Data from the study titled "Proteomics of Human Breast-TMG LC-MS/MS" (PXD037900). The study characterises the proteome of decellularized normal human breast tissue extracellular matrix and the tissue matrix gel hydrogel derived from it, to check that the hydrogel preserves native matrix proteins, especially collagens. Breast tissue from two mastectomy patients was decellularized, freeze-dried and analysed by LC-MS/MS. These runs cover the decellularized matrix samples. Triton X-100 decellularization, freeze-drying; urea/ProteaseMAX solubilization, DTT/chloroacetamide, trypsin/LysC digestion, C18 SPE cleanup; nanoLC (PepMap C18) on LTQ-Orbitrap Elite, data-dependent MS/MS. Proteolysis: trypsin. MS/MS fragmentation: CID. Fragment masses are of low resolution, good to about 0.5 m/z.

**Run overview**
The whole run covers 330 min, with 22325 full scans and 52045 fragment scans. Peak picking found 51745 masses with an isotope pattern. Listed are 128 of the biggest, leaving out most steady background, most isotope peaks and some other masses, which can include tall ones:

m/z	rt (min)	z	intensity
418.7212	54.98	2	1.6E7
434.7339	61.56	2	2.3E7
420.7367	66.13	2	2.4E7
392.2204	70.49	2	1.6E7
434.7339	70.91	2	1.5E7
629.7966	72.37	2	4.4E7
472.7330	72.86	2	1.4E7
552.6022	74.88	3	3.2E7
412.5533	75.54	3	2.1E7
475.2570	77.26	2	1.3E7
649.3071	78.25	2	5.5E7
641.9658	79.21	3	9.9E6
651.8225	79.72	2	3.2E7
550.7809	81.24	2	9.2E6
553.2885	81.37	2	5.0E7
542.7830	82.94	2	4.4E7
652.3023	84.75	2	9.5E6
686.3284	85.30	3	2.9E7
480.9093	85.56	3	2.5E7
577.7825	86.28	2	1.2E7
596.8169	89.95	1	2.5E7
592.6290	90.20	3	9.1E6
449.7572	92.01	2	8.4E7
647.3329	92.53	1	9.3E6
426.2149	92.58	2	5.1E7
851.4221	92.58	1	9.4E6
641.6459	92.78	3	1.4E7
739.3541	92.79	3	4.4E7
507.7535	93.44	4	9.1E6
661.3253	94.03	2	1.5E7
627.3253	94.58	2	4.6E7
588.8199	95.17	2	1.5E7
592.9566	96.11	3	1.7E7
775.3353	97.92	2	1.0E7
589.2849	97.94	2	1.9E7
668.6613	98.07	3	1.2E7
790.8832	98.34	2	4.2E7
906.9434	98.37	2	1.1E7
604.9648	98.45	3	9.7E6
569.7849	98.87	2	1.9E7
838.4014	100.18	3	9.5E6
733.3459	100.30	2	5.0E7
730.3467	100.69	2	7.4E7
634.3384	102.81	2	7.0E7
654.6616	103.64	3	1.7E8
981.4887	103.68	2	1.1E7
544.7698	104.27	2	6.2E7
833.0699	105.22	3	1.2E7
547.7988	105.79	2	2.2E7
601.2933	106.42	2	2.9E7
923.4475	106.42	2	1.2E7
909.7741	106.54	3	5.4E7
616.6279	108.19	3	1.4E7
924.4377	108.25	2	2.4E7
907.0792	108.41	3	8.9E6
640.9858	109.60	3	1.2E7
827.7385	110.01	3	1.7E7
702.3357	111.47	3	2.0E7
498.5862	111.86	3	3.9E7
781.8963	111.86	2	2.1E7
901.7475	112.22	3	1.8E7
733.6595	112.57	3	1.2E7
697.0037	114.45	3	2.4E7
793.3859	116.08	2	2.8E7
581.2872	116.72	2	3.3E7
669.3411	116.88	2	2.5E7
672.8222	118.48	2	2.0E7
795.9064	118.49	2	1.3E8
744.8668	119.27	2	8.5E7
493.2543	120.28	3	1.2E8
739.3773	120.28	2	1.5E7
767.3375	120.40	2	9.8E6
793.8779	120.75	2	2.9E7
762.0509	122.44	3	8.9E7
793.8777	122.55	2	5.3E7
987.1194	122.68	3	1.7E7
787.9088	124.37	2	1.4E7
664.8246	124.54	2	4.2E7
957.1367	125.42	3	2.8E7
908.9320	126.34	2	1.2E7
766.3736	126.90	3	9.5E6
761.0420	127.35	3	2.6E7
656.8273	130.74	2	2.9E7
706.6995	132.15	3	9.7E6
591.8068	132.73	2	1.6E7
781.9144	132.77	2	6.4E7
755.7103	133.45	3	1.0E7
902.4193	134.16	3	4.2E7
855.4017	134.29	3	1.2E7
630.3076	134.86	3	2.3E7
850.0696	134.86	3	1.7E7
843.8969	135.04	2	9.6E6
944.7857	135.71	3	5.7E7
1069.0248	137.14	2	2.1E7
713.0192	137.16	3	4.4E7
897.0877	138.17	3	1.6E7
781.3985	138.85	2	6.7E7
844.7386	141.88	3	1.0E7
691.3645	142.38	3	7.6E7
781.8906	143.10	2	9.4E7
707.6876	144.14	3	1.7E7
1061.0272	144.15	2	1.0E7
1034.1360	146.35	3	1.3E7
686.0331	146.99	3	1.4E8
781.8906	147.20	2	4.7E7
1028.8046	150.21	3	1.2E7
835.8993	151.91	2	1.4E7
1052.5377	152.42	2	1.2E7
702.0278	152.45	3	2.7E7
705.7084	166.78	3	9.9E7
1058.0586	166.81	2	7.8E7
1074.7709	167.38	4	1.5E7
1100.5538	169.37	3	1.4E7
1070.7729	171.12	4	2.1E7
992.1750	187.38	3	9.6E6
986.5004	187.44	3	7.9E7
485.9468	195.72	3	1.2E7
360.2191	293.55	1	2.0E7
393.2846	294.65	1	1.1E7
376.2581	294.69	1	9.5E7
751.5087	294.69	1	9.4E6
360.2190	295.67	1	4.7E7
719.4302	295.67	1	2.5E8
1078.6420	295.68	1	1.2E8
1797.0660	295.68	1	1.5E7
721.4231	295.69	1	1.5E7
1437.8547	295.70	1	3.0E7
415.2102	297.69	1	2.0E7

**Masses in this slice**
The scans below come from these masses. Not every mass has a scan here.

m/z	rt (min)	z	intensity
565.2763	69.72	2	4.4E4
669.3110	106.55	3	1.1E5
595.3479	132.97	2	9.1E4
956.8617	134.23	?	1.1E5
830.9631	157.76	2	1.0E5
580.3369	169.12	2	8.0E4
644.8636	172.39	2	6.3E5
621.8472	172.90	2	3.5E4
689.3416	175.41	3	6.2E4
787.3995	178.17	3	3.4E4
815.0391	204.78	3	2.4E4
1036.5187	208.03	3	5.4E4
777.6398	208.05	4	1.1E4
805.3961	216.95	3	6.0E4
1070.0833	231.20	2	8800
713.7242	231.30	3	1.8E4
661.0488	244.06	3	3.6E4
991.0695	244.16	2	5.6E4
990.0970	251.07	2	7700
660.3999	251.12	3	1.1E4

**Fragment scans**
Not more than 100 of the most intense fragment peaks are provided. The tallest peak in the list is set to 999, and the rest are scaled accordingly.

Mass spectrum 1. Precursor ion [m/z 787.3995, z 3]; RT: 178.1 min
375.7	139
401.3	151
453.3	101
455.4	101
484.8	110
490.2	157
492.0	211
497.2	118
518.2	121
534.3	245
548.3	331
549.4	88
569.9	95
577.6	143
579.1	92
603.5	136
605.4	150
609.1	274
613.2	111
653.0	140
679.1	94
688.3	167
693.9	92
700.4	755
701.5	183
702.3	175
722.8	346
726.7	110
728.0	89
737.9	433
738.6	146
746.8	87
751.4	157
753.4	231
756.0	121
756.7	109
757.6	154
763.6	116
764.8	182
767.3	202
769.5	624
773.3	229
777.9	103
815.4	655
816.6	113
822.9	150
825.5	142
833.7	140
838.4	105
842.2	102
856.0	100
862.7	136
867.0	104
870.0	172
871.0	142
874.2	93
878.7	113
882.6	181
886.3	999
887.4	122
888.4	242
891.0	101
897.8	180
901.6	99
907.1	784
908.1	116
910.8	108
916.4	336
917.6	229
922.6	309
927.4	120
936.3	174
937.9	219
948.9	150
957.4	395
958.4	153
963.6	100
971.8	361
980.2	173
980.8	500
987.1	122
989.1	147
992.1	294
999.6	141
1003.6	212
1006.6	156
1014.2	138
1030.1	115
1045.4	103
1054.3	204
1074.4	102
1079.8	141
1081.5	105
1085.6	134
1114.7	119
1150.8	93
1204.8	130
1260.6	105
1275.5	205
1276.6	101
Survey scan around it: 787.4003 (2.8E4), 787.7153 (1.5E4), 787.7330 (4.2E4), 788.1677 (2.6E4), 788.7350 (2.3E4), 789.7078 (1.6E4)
Ions assigned:
886.3  y9
907.1  y19²⁺
700.4  y7
815.4  y8
980.8  y20²⁺
737.9  b15²⁺
957.4  y10
971.8  b20²⁺
722.8  y15²⁺
916.4  b9
548.3  b5
773.3  b16²⁺
917.6  b9 isotope
1275.5  b13
701.5  y7 isotope
490.2  y5
958.4  y10 isotope
1085.6  y11
887.4  y9 isotope
1030.1  y21²⁺
1276.6  b13 isotope
549.4  b5 isotope
Proposed sequence: VAMVFGPTLSNSAQAADPIAQGSK, 99%

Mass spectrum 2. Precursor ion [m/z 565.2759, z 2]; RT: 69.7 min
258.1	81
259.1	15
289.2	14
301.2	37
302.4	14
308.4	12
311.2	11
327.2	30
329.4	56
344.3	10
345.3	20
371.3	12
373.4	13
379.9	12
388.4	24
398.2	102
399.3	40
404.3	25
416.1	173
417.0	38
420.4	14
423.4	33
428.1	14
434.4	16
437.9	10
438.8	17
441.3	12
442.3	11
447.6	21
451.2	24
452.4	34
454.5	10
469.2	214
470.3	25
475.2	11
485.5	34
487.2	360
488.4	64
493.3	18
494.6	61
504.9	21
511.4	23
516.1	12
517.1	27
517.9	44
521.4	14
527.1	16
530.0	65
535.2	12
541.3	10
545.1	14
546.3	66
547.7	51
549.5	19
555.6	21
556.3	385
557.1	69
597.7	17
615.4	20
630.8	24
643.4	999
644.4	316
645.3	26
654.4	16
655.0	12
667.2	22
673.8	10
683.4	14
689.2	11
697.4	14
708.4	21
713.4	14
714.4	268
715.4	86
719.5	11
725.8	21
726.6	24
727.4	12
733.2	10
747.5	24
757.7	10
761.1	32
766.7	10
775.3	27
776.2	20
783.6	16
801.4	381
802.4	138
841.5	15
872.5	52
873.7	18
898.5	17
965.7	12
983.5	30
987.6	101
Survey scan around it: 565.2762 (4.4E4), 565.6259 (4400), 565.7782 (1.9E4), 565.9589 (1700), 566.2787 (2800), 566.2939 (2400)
Ions assigned:
643.4  y7
556.3  parent-H2O²⁺
801.4  y9
487.2  b6
644.4  y7 isotope
714.4  y8
469.2  b6-H2O
416.1  b5
802.4  y9 isotope
398.2  b5-H2O
987.6  y11
715.4  y8 isotope
258.1  b3
546.3  y6
488.4  b6 isotope
872.5  y10
417.0  b5 isotope
301.2  a4
983.5  b12
470.3  b6-H2O isotope
404.3  y4
708.4  b9-H2O
Proposed sequence: AADASAPAADAAK, 99%

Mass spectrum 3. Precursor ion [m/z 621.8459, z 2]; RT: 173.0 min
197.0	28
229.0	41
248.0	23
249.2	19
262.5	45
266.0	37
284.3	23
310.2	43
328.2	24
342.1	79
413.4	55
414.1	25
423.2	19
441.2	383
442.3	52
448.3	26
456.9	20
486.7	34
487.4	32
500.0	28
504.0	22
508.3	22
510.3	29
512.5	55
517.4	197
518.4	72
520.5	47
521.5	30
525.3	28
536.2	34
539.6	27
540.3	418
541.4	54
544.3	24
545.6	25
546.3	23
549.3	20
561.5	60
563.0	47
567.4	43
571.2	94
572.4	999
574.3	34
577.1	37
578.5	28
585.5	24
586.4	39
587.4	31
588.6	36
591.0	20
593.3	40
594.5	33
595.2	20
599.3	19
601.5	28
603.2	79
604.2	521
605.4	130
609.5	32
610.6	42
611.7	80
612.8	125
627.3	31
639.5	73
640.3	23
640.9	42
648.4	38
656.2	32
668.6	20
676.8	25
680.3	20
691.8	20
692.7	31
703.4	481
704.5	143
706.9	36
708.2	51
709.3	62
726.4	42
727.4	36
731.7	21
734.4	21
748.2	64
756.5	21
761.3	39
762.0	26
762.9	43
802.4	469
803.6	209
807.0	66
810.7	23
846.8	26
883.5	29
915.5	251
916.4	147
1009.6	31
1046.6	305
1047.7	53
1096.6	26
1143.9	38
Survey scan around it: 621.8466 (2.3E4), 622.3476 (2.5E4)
Ions assigned:
572.4  y10²⁺
604.2  y5
703.4  y6
802.4  y7
540.3  b5
441.2  b4
1046.6  y9
915.5  y8
803.6  y7 isotope
517.4  y4
916.4  y8 isotope
704.5  y6 isotope
612.8  parent-H2O²⁺
518.4  y4 isotope
541.4  b5 isotope
1047.7  y9 isotope
442.3  b4 isotope
310.2  b3-H2O
726.4  b7
1009.6  b9
197.0  b2
1096.6  b10
328.2  b3
423.2  b4-H2O
Proposed sequence: VPMLVVSPWSK, 99%

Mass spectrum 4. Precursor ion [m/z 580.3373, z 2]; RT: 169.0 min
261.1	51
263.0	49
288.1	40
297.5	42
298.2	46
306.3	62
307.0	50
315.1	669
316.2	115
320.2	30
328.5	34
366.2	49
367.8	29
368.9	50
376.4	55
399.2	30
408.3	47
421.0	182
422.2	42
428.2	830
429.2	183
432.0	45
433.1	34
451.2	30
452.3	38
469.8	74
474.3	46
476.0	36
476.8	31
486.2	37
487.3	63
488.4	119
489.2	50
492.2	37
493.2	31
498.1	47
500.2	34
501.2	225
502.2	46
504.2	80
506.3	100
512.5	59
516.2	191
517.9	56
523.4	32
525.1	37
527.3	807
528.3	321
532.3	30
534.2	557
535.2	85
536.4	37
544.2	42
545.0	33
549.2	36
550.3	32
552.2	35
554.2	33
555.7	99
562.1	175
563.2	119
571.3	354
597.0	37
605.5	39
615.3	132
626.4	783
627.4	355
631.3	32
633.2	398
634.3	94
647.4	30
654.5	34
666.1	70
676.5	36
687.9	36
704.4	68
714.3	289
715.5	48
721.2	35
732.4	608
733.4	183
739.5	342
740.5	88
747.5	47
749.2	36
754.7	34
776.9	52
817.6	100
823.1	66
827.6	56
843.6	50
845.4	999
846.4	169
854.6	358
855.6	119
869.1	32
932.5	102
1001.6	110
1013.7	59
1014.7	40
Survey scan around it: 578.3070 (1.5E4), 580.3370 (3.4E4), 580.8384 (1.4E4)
Ions assigned:
845.4  b8
428.2  y4
527.3  y5
626.4  y6
315.1  y3
732.4  b7
534.2  b5
633.2  b6
854.6  y8
627.4  y6 isotope
571.3  parent-H2O²⁺
739.5  y7
528.3  y5 isotope
714.3  b7-H2O
501.2  y9²⁺
516.2  b5-H2O
733.4  b7 isotope
429.2  y4 isotope
421.0  b4
846.4  b8 isotope
615.3  b6-H2O
855.6  y8 isotope
1001.6  y9
506.3  a5
634.3  b6 isotope
740.5  y7 isotope
535.2  b5 isotope
715.5  b7-H2O isotope
298.2  y3-NH3
422.2  b4 isotope
288.1  b3-H2O
Proposed sequence: TGFDLVVIPAK, 99%

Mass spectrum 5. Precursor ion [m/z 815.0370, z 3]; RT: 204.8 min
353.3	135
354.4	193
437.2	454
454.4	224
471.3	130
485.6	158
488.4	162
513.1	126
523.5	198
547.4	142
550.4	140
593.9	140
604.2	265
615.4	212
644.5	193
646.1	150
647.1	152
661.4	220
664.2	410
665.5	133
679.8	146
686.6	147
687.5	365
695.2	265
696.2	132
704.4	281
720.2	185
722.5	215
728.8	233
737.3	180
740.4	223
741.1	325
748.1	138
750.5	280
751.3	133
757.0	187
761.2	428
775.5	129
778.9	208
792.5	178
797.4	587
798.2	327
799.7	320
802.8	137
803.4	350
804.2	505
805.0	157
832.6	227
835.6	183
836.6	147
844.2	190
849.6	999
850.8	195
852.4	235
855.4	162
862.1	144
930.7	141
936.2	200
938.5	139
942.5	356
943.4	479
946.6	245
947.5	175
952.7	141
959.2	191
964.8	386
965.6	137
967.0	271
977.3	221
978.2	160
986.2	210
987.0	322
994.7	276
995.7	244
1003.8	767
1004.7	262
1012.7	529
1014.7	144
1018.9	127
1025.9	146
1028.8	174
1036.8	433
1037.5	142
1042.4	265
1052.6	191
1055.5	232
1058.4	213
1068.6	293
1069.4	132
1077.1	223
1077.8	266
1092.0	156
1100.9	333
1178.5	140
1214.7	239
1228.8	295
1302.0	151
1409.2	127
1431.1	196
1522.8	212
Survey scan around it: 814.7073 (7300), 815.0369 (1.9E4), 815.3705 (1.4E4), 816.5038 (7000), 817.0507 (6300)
Ions assigned:
849.6  y7
1003.8  b17²⁺
797.4  b13²⁺
1012.7  y8
804.2  y13²⁺
437.2  y3
1036.8  y17²⁺
664.2  y5
964.8  b8
942.5  y15²⁺
1100.9  y18²⁺
1228.8  y10
704.4  b6-H2O
994.7  y8-H2O or b17-H2O²⁺
946.6  b8-H2O
1214.7  b10
454.4  b4-H2O
1077.1  b18²⁺
722.5  b6
986.2  y16²⁺
850.8  y7 isotope
835.6  b7
792.5  y6
947.5  b8-H2O isotope
550.4  y4
353.3  b3-H2O
Proposed sequence: EIQTSYLESYSEYGQNIFDR picked at isotope +1, 99%

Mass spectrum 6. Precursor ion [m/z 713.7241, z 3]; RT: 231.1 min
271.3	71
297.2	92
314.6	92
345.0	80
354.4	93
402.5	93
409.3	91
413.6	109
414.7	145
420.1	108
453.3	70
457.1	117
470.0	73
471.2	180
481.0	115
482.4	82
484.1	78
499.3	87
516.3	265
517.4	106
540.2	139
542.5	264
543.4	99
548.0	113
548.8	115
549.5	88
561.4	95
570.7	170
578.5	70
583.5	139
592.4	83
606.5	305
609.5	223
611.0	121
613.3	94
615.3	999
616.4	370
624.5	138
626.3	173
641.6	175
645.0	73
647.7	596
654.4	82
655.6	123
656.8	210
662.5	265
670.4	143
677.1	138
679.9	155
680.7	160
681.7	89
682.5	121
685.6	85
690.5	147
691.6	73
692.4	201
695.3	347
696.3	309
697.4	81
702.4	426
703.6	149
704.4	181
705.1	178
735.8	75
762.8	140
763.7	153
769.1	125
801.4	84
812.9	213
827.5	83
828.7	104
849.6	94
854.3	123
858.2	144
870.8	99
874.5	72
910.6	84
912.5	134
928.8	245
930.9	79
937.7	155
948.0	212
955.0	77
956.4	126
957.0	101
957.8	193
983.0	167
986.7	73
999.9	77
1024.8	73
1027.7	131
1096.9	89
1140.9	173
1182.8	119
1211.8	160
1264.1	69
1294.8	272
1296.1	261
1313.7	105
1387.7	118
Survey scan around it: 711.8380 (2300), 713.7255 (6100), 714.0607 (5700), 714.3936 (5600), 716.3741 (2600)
Ions assigned:
615.3  y5
616.4  y5 isotope
606.5  b12²⁺
516.3  y4
542.5  b5
928.8  y8
812.9  b16²⁺
641.6  b6
1140.9  b11
1211.8  b12
1027.7  b10
517.4  y4 isotope
543.4  b5 isotope
402.5  y3
685.6  y13²⁺
827.5  b8 or y7
999.9  y9
271.3  y2-NH3
Proposed sequence: IIAEDVEGEALATLVVNNIR, 99%

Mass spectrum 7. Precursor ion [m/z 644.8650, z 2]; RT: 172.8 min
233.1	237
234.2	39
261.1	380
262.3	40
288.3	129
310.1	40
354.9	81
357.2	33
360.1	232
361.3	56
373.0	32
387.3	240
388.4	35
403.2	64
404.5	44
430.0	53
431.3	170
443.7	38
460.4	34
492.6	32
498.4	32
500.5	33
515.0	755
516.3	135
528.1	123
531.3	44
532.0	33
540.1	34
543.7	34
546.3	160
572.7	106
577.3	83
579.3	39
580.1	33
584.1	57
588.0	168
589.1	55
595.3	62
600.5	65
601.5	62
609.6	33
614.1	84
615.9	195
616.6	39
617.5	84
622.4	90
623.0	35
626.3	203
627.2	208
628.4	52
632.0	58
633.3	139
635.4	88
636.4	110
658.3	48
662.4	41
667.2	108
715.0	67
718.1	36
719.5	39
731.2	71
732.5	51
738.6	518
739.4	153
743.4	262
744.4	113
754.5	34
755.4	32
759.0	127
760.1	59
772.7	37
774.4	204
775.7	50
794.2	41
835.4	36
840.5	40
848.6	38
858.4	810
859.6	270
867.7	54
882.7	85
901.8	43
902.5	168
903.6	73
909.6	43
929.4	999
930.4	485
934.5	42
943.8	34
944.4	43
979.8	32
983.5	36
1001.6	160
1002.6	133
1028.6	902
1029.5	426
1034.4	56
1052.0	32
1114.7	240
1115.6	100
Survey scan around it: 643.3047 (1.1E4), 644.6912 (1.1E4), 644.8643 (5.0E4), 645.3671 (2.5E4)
Ions assigned:
929.4  y8
1028.6  y9
858.4  y7
515.0  y9²⁺
930.4  y8 isotope
1029.5  y9 isotope
261.1  b2
859.6  y7 isotope
743.4  y6
387.3  y3
1114.7  b10
233.1  a2
360.1  b3
774.4  b7
626.3  y5-H2O
431.3  b4
902.5  b8
1001.6  b9
546.3  b5
288.3  y2
744.4  y6 isotope
1115.6  b10 isotope
903.6  b8 isotope
403.2  a4
361.3  b3 isotope
840.5  y7-H2O
983.5  b9-H2O
388.4  y3 isotope
498.4  y4-NH3
Proposed sequence: IFVADVEQVIR, 99%

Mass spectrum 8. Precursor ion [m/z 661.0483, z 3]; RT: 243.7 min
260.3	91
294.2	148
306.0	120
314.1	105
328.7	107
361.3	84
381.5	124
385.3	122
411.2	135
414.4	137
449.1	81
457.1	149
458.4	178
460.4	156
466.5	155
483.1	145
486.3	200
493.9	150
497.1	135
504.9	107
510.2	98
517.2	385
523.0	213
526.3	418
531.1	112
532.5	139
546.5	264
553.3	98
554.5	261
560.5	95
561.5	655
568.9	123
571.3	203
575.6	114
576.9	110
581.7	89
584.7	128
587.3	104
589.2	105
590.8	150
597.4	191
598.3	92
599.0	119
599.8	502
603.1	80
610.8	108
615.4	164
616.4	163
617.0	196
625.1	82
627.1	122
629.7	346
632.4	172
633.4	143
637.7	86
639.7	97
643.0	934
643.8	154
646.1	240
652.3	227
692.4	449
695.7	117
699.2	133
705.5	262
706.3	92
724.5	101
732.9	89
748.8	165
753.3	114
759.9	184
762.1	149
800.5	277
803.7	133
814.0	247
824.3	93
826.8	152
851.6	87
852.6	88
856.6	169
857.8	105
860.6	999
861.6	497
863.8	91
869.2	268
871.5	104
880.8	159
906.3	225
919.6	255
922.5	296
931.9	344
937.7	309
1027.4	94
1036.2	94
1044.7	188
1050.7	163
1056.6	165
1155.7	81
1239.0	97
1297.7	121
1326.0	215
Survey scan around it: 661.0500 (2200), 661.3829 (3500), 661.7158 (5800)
Ions assigned:
860.6  y8
561.5  b12²⁺
599.8  b6 or y12-NH3²⁺
861.6  y8 isotope
526.3  b11²⁺
517.2  b11-H2O²⁺
931.9  y9
937.7  b10
906.3  y18²⁺
1326.0  b14
523.0  y10²⁺
486.3  b5
748.8  y15²⁺
1050.7  b11
460.4  y4
803.7  y7
385.3  b4
361.3  y3
Proposed sequence: GIVDTLPAGILAGFPVVDVK, 99%

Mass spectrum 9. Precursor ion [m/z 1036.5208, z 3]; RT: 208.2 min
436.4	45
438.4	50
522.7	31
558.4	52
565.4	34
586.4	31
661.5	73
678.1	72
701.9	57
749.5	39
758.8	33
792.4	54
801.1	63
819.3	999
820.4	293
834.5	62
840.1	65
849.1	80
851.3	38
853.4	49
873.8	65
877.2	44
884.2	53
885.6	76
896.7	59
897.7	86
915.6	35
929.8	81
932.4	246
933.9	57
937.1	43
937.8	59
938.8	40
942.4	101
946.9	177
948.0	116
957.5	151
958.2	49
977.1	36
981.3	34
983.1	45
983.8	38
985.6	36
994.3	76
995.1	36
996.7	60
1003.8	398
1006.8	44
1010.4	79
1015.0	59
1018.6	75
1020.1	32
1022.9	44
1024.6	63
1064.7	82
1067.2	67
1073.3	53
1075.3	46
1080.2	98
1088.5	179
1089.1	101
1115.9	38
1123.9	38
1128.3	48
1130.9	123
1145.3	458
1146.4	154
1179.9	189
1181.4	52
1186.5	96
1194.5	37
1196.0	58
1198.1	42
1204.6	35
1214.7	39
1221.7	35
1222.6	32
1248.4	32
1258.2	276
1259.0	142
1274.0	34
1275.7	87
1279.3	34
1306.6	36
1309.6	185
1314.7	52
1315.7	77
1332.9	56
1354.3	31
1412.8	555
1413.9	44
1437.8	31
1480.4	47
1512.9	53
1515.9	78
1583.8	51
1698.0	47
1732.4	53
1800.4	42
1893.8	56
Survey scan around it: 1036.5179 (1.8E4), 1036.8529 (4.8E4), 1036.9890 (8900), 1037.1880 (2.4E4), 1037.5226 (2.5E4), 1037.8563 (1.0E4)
Ions assigned:
819.3  y8
1412.8  y27²⁺
1145.3  b22²⁺
820.4  y8 isotope
1258.2  y24²⁺
932.4  y9
1179.9  y22²⁺
1309.6  y12
1088.5  b21²⁺
957.5  b19²⁺
1130.9  y21²⁺
942.4  y27³⁺
1064.7  b11
1315.7  b13
1314.7  y25²⁺
853.4  y16²⁺
749.5  b8
1194.5  y11
1279.3  b25²⁺
1437.8  b28²⁺
Proposed sequence: LGIPVIGVVDTNHSPEGIDYVIPGNDDSSK, 99%

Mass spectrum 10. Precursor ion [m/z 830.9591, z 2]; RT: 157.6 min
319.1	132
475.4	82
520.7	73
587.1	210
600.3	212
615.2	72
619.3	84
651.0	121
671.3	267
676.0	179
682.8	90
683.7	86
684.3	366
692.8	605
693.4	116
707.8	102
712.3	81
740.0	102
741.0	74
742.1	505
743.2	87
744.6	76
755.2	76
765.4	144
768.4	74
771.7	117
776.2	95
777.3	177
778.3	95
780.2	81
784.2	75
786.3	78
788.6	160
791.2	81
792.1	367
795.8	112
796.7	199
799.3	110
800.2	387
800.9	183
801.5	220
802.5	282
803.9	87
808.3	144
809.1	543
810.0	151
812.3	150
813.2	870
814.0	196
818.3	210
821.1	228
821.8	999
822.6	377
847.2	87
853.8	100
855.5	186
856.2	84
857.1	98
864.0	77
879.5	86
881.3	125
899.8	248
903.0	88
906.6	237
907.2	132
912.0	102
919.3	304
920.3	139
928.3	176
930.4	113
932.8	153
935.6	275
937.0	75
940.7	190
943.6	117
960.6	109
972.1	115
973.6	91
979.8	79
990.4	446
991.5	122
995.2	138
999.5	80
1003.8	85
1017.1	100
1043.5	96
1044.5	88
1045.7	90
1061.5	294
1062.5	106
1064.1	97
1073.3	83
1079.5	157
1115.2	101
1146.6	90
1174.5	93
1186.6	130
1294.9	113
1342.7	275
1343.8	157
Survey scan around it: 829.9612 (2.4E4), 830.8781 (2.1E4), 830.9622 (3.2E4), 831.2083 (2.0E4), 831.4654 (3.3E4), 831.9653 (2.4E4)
Ions assigned:
821.8  parent-H2O²⁺
692.8  y14²⁺
990.4  y10
919.3  y9
1061.5  y11
671.3  b6
600.3  b5
818.3  y8
920.3  y9 isotope
319.1  y3
1186.6  b11
991.5  y10 isotope
1062.5  y11 isotope
1174.5  y12
Proposed sequence: YLPILAATNTQGVTAK, 90%

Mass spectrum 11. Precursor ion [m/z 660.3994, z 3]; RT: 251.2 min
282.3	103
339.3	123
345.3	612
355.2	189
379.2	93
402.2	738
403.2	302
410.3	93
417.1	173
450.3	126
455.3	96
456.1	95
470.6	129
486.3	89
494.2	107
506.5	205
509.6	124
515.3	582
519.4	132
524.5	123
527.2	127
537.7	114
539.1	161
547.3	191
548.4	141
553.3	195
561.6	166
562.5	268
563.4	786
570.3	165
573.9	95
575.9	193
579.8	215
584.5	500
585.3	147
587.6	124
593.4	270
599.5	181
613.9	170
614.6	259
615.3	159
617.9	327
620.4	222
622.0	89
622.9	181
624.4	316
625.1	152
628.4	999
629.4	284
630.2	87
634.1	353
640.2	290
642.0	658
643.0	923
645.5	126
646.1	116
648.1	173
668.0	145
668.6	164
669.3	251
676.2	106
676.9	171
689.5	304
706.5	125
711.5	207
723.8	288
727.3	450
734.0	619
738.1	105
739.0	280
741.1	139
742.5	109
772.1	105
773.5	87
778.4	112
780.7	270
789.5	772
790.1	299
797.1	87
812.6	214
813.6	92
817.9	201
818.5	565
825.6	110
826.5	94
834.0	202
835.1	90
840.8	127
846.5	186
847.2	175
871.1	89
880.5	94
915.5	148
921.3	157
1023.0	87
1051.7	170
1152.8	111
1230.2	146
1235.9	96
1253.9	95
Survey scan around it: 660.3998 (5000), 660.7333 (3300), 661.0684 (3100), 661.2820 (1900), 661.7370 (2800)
Ions assigned:
628.4  y6
789.5  b15²⁺
402.2  y4
345.3  y3
515.3  y5
584.5  y11²⁺
727.3  y7 or y14²⁺
617.9  b12-H2O²⁺
629.4  y6 isotope
812.6  b8
834.0  y16²⁺
846.5  b17²⁺
455.3  b9²⁺
813.6  b8 isotope
Proposed sequence: AQLLTLTAPELTVLIGGLR, 98%

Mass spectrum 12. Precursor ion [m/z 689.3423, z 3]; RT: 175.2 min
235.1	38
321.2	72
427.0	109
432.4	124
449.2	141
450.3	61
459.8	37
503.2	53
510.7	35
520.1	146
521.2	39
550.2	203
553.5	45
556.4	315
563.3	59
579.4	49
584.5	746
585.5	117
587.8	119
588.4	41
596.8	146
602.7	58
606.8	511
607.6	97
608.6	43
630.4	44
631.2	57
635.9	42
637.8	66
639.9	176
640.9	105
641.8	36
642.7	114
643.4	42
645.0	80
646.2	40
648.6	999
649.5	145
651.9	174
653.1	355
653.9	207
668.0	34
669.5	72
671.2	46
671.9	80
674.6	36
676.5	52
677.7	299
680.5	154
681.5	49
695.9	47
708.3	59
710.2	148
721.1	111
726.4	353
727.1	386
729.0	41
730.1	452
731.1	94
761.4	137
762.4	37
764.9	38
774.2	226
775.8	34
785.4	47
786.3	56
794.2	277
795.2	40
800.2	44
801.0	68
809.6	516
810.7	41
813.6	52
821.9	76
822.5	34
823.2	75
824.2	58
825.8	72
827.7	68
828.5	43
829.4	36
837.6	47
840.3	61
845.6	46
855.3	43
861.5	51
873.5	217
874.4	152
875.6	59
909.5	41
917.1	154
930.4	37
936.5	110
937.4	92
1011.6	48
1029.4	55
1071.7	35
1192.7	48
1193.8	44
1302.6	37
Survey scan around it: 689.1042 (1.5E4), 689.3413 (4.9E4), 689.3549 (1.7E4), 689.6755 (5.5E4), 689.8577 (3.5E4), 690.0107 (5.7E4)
Ions assigned:
648.6  y6
809.6  b15²⁺
606.8  y11²⁺
653.1  b12²⁺
774.2  b14²⁺
873.5  b16²⁺
917.1  b17²⁺
710.2  b13²⁺
520.1  y5
596.8  b11²⁺
649.5  y6 isotope
449.2  y4
761.4  y7
587.8  b11-H2O²⁺
321.2  y3
708.3  b7
1029.4  b10
503.2  y5-NH3
855.3  b8
521.2  y5 isotope
235.1  b2
762.4  y7 isotope
Proposed sequence: HPLSASDFSSYLLQAQSSK, 99%

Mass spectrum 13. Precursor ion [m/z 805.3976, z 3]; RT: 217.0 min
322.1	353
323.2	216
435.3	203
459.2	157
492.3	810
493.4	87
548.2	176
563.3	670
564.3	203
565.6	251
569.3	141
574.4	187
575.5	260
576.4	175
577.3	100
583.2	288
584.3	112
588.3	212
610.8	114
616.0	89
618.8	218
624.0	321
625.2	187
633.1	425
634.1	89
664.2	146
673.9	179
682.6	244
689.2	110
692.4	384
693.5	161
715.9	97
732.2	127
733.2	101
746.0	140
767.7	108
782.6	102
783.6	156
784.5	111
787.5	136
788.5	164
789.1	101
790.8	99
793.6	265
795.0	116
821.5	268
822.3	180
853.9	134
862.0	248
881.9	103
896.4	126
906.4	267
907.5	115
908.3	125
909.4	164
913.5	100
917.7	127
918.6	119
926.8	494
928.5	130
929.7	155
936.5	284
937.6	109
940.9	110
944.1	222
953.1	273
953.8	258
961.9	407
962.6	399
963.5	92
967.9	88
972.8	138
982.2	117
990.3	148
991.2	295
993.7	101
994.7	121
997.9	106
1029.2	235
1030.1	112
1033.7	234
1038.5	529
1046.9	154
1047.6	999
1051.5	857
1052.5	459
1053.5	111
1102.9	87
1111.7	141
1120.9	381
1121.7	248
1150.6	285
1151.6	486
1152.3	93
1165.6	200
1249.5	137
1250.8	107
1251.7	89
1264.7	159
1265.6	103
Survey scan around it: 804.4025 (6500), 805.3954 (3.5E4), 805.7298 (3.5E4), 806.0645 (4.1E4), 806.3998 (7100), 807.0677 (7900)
Ions assigned:
1051.5  y9
492.3  y4
563.3  y5
926.8  b17²⁺
1052.5  y9 isotope
633.1  b12²⁺
961.9  b18²⁺
692.4  y6
1120.9  b21²⁺
322.1  y2
1150.6  y10
936.5  y8
821.5  y7
906.4  b8
862.0  b16²⁺
682.6  b13²⁺
564.3  y5 isotope
435.3  y3
1165.6  b11
822.3  y7 isotope
693.5  y6 isotope
1264.7  b12
907.5  b8 isotope
937.6  y8 isotope
1265.6  b12 isotope
493.4  y4 isotope
Proposed sequence: ANELDHLLSTAVVDDEEAGIFR, 99%

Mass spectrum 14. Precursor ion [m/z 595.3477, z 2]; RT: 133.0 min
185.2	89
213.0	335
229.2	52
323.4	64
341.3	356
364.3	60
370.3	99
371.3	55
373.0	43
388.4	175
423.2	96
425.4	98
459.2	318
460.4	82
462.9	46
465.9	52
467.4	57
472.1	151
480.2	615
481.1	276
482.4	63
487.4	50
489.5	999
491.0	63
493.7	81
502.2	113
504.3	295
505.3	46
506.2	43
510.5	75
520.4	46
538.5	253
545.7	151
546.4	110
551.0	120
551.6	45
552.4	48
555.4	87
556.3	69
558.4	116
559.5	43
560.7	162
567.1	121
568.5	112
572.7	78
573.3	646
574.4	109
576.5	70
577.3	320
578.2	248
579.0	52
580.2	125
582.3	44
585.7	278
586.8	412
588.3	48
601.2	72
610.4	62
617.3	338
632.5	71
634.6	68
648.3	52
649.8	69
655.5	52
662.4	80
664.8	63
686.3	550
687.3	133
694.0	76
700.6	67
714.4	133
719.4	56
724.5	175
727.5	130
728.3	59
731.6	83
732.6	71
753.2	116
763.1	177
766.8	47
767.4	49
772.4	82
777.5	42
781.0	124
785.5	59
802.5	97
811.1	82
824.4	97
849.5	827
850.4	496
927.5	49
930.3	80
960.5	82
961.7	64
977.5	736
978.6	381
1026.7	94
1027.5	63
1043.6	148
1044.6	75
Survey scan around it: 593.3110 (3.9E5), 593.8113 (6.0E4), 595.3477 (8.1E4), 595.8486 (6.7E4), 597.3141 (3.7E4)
Ions assigned:
489.5  y8²⁺
849.5  y7
977.5  y8
573.3  y5
686.3  y6
850.4  y7 isotope
586.8  parent-H2O²⁺
978.6  y8 isotope
341.3  b3
617.3  b5
213.0  b2
459.2  y4
504.3  b4
388.4  y3
1043.6  b9
687.3  y6 isotope
714.4  b6-NH3
574.4  y5 isotope
370.3  y3-H2O
425.4  y7²⁺
802.5  b7
185.2  a2
960.5  y8-NH3
460.4  y4 isotope
930.3  b8
1044.6  b9 isotope
785.5  b7-NH3
487.4  b4-NH3
505.3  b4 isotope
Proposed sequence: VIQYLNAQLK, 99%

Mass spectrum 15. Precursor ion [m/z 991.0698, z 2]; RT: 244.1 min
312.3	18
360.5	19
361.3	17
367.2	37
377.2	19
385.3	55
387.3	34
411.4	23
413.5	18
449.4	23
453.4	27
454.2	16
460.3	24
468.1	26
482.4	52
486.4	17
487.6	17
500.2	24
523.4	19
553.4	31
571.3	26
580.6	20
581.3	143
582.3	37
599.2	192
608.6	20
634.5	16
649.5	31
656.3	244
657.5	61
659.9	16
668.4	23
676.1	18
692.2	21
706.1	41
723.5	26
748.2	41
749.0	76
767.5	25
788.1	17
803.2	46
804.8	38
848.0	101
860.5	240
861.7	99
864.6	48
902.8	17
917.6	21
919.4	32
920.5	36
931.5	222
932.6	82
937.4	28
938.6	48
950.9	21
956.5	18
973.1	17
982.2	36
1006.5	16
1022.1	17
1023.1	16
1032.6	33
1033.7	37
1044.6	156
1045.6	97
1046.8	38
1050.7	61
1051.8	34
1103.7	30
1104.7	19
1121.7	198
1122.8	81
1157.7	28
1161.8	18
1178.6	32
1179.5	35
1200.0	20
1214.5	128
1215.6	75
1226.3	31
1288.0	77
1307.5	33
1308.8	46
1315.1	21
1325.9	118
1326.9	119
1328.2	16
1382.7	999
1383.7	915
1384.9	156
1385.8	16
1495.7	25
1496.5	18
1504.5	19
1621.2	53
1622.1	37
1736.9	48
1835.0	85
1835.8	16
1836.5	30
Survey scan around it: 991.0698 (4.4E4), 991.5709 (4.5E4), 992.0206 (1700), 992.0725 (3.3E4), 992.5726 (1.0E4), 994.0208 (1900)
Same neutral mass as scan 8, at another charge and at about the same time. Shared peaks include that scan's b4, b10, b11, b14, y4, y8 and y9.
Ions assigned:
1382.7  y14
1383.7  y14 isotope
656.3  y6
860.5  y8
931.5  y9
1121.7  b12
599.2  b6
1044.6  y10
581.3  b6-H2O
1214.5  y12
1326.9  b14 isotope
1325.9  b14
1045.6  y10 isotope
1835.0  b19
932.6  y9 isotope
1122.8  b12 isotope
1215.6  y12 isotope
1050.7  b11
657.5  y6 isotope
385.3  b4
582.3  b6-H2O isotope
367.2  b4-H2O
982.2  parent-H2O²⁺
1051.8  b11 isotope
1032.6  b11-H2O
1178.6  b13
919.4  b10-H2O
1103.7  b12-H2O
937.4  b10
1157.7  y11
468.1  b5-H2O
571.3  a6
767.5  b8
1495.7  y15
460.3  y4
668.4  a7
1104.7  b12-H2O isotope
1496.5  y15 isotope
1835.8  b19 isotope
Proposed sequence: GIVDTLPAGILAGFPVVDVK, 99%

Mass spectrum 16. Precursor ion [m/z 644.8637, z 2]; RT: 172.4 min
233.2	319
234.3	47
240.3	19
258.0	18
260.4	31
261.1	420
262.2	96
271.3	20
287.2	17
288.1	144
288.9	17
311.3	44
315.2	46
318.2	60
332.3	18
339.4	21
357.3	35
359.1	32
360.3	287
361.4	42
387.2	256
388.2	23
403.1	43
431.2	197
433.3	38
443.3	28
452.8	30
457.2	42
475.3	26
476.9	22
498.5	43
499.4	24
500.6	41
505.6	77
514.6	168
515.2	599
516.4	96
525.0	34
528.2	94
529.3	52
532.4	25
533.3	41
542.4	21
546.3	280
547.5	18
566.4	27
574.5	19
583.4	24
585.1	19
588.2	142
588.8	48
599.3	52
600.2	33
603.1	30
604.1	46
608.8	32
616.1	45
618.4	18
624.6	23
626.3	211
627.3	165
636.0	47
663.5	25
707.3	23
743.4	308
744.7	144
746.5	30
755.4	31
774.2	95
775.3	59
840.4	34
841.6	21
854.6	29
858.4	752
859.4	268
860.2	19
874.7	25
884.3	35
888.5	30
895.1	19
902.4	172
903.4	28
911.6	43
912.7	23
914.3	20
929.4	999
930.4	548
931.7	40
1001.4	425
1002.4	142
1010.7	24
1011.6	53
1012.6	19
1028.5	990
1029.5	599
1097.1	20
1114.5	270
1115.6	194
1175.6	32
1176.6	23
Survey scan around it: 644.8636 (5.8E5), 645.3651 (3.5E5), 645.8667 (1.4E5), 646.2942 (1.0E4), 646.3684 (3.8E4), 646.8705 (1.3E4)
The same precursor as scan 7 and at about the same time. The peaks in common include scan 7's b10, y2, y3, y6, y7, y8, y9 and y9²⁺.
Ions assigned:
929.4  y8
1028.5  y9
858.4  y7
515.2  y4
1029.5  y9 isotope
930.4  y8 isotope
1001.4  b9
261.1  b2
233.2  a2
743.4  y6
360.3  b3
546.3  b5
1114.5  b10
859.4  y7 isotope
387.2  y3
626.3  y5-H2O
431.2  b4
1115.6  b10 isotope
902.4  b8
514.6  y9²⁺
288.1  y2
588.2  y10²⁺
1002.4  b9 isotope
516.4  y4 isotope
774.2  b7
528.2  b5-H2O
775.3  b7 isotope
403.1  a4
361.4  b3 isotope
884.3  b8-H2O
840.4  y7-H2O
1175.6  y10
903.4  b8 isotope
1176.6  y10 isotope
388.2  y3 isotope
Proposed sequence: IFVADVEQVIR, 99%

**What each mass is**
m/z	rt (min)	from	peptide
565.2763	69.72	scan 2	AADASAPAADAAK
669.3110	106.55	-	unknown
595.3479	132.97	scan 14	VIQYLNAQLK
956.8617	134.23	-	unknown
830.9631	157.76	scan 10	YLPILAATNTQGVTAK
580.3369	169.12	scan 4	TGFDLVVIPAK
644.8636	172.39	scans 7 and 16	IFVADVEQVIR
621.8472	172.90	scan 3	VPMLVVSPWSK
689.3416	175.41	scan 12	HPLSASDFSSYLLQAQSSK
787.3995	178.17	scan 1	VAMVFGPTLSNSAQAADPIAQGSK
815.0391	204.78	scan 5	EIQTSYLESYSEYGQNIFDR picked at isotope +1
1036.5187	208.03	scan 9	LGIPVIGVVDTNHSPEGIDYVIPGNDDSSK
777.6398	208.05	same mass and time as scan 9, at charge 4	LGIPVIGVVDTNHSPEGIDYVIPGNDDSSK
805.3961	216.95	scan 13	ANELDHLLSTAVVDDEEAGIFR
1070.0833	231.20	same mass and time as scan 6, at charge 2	IIAEDVEGEALATLVVNNIR
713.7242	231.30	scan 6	IIAEDVEGEALATLVVNNIR
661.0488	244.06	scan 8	GIVDTLPAGILAGFPVVDVK
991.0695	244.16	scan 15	GIVDTLPAGILAGFPVVDVK
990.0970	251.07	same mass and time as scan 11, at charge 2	AQLLTLTAPELTVLIGGLR
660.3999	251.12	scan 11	AQLLTLTAPELTVLIGGLR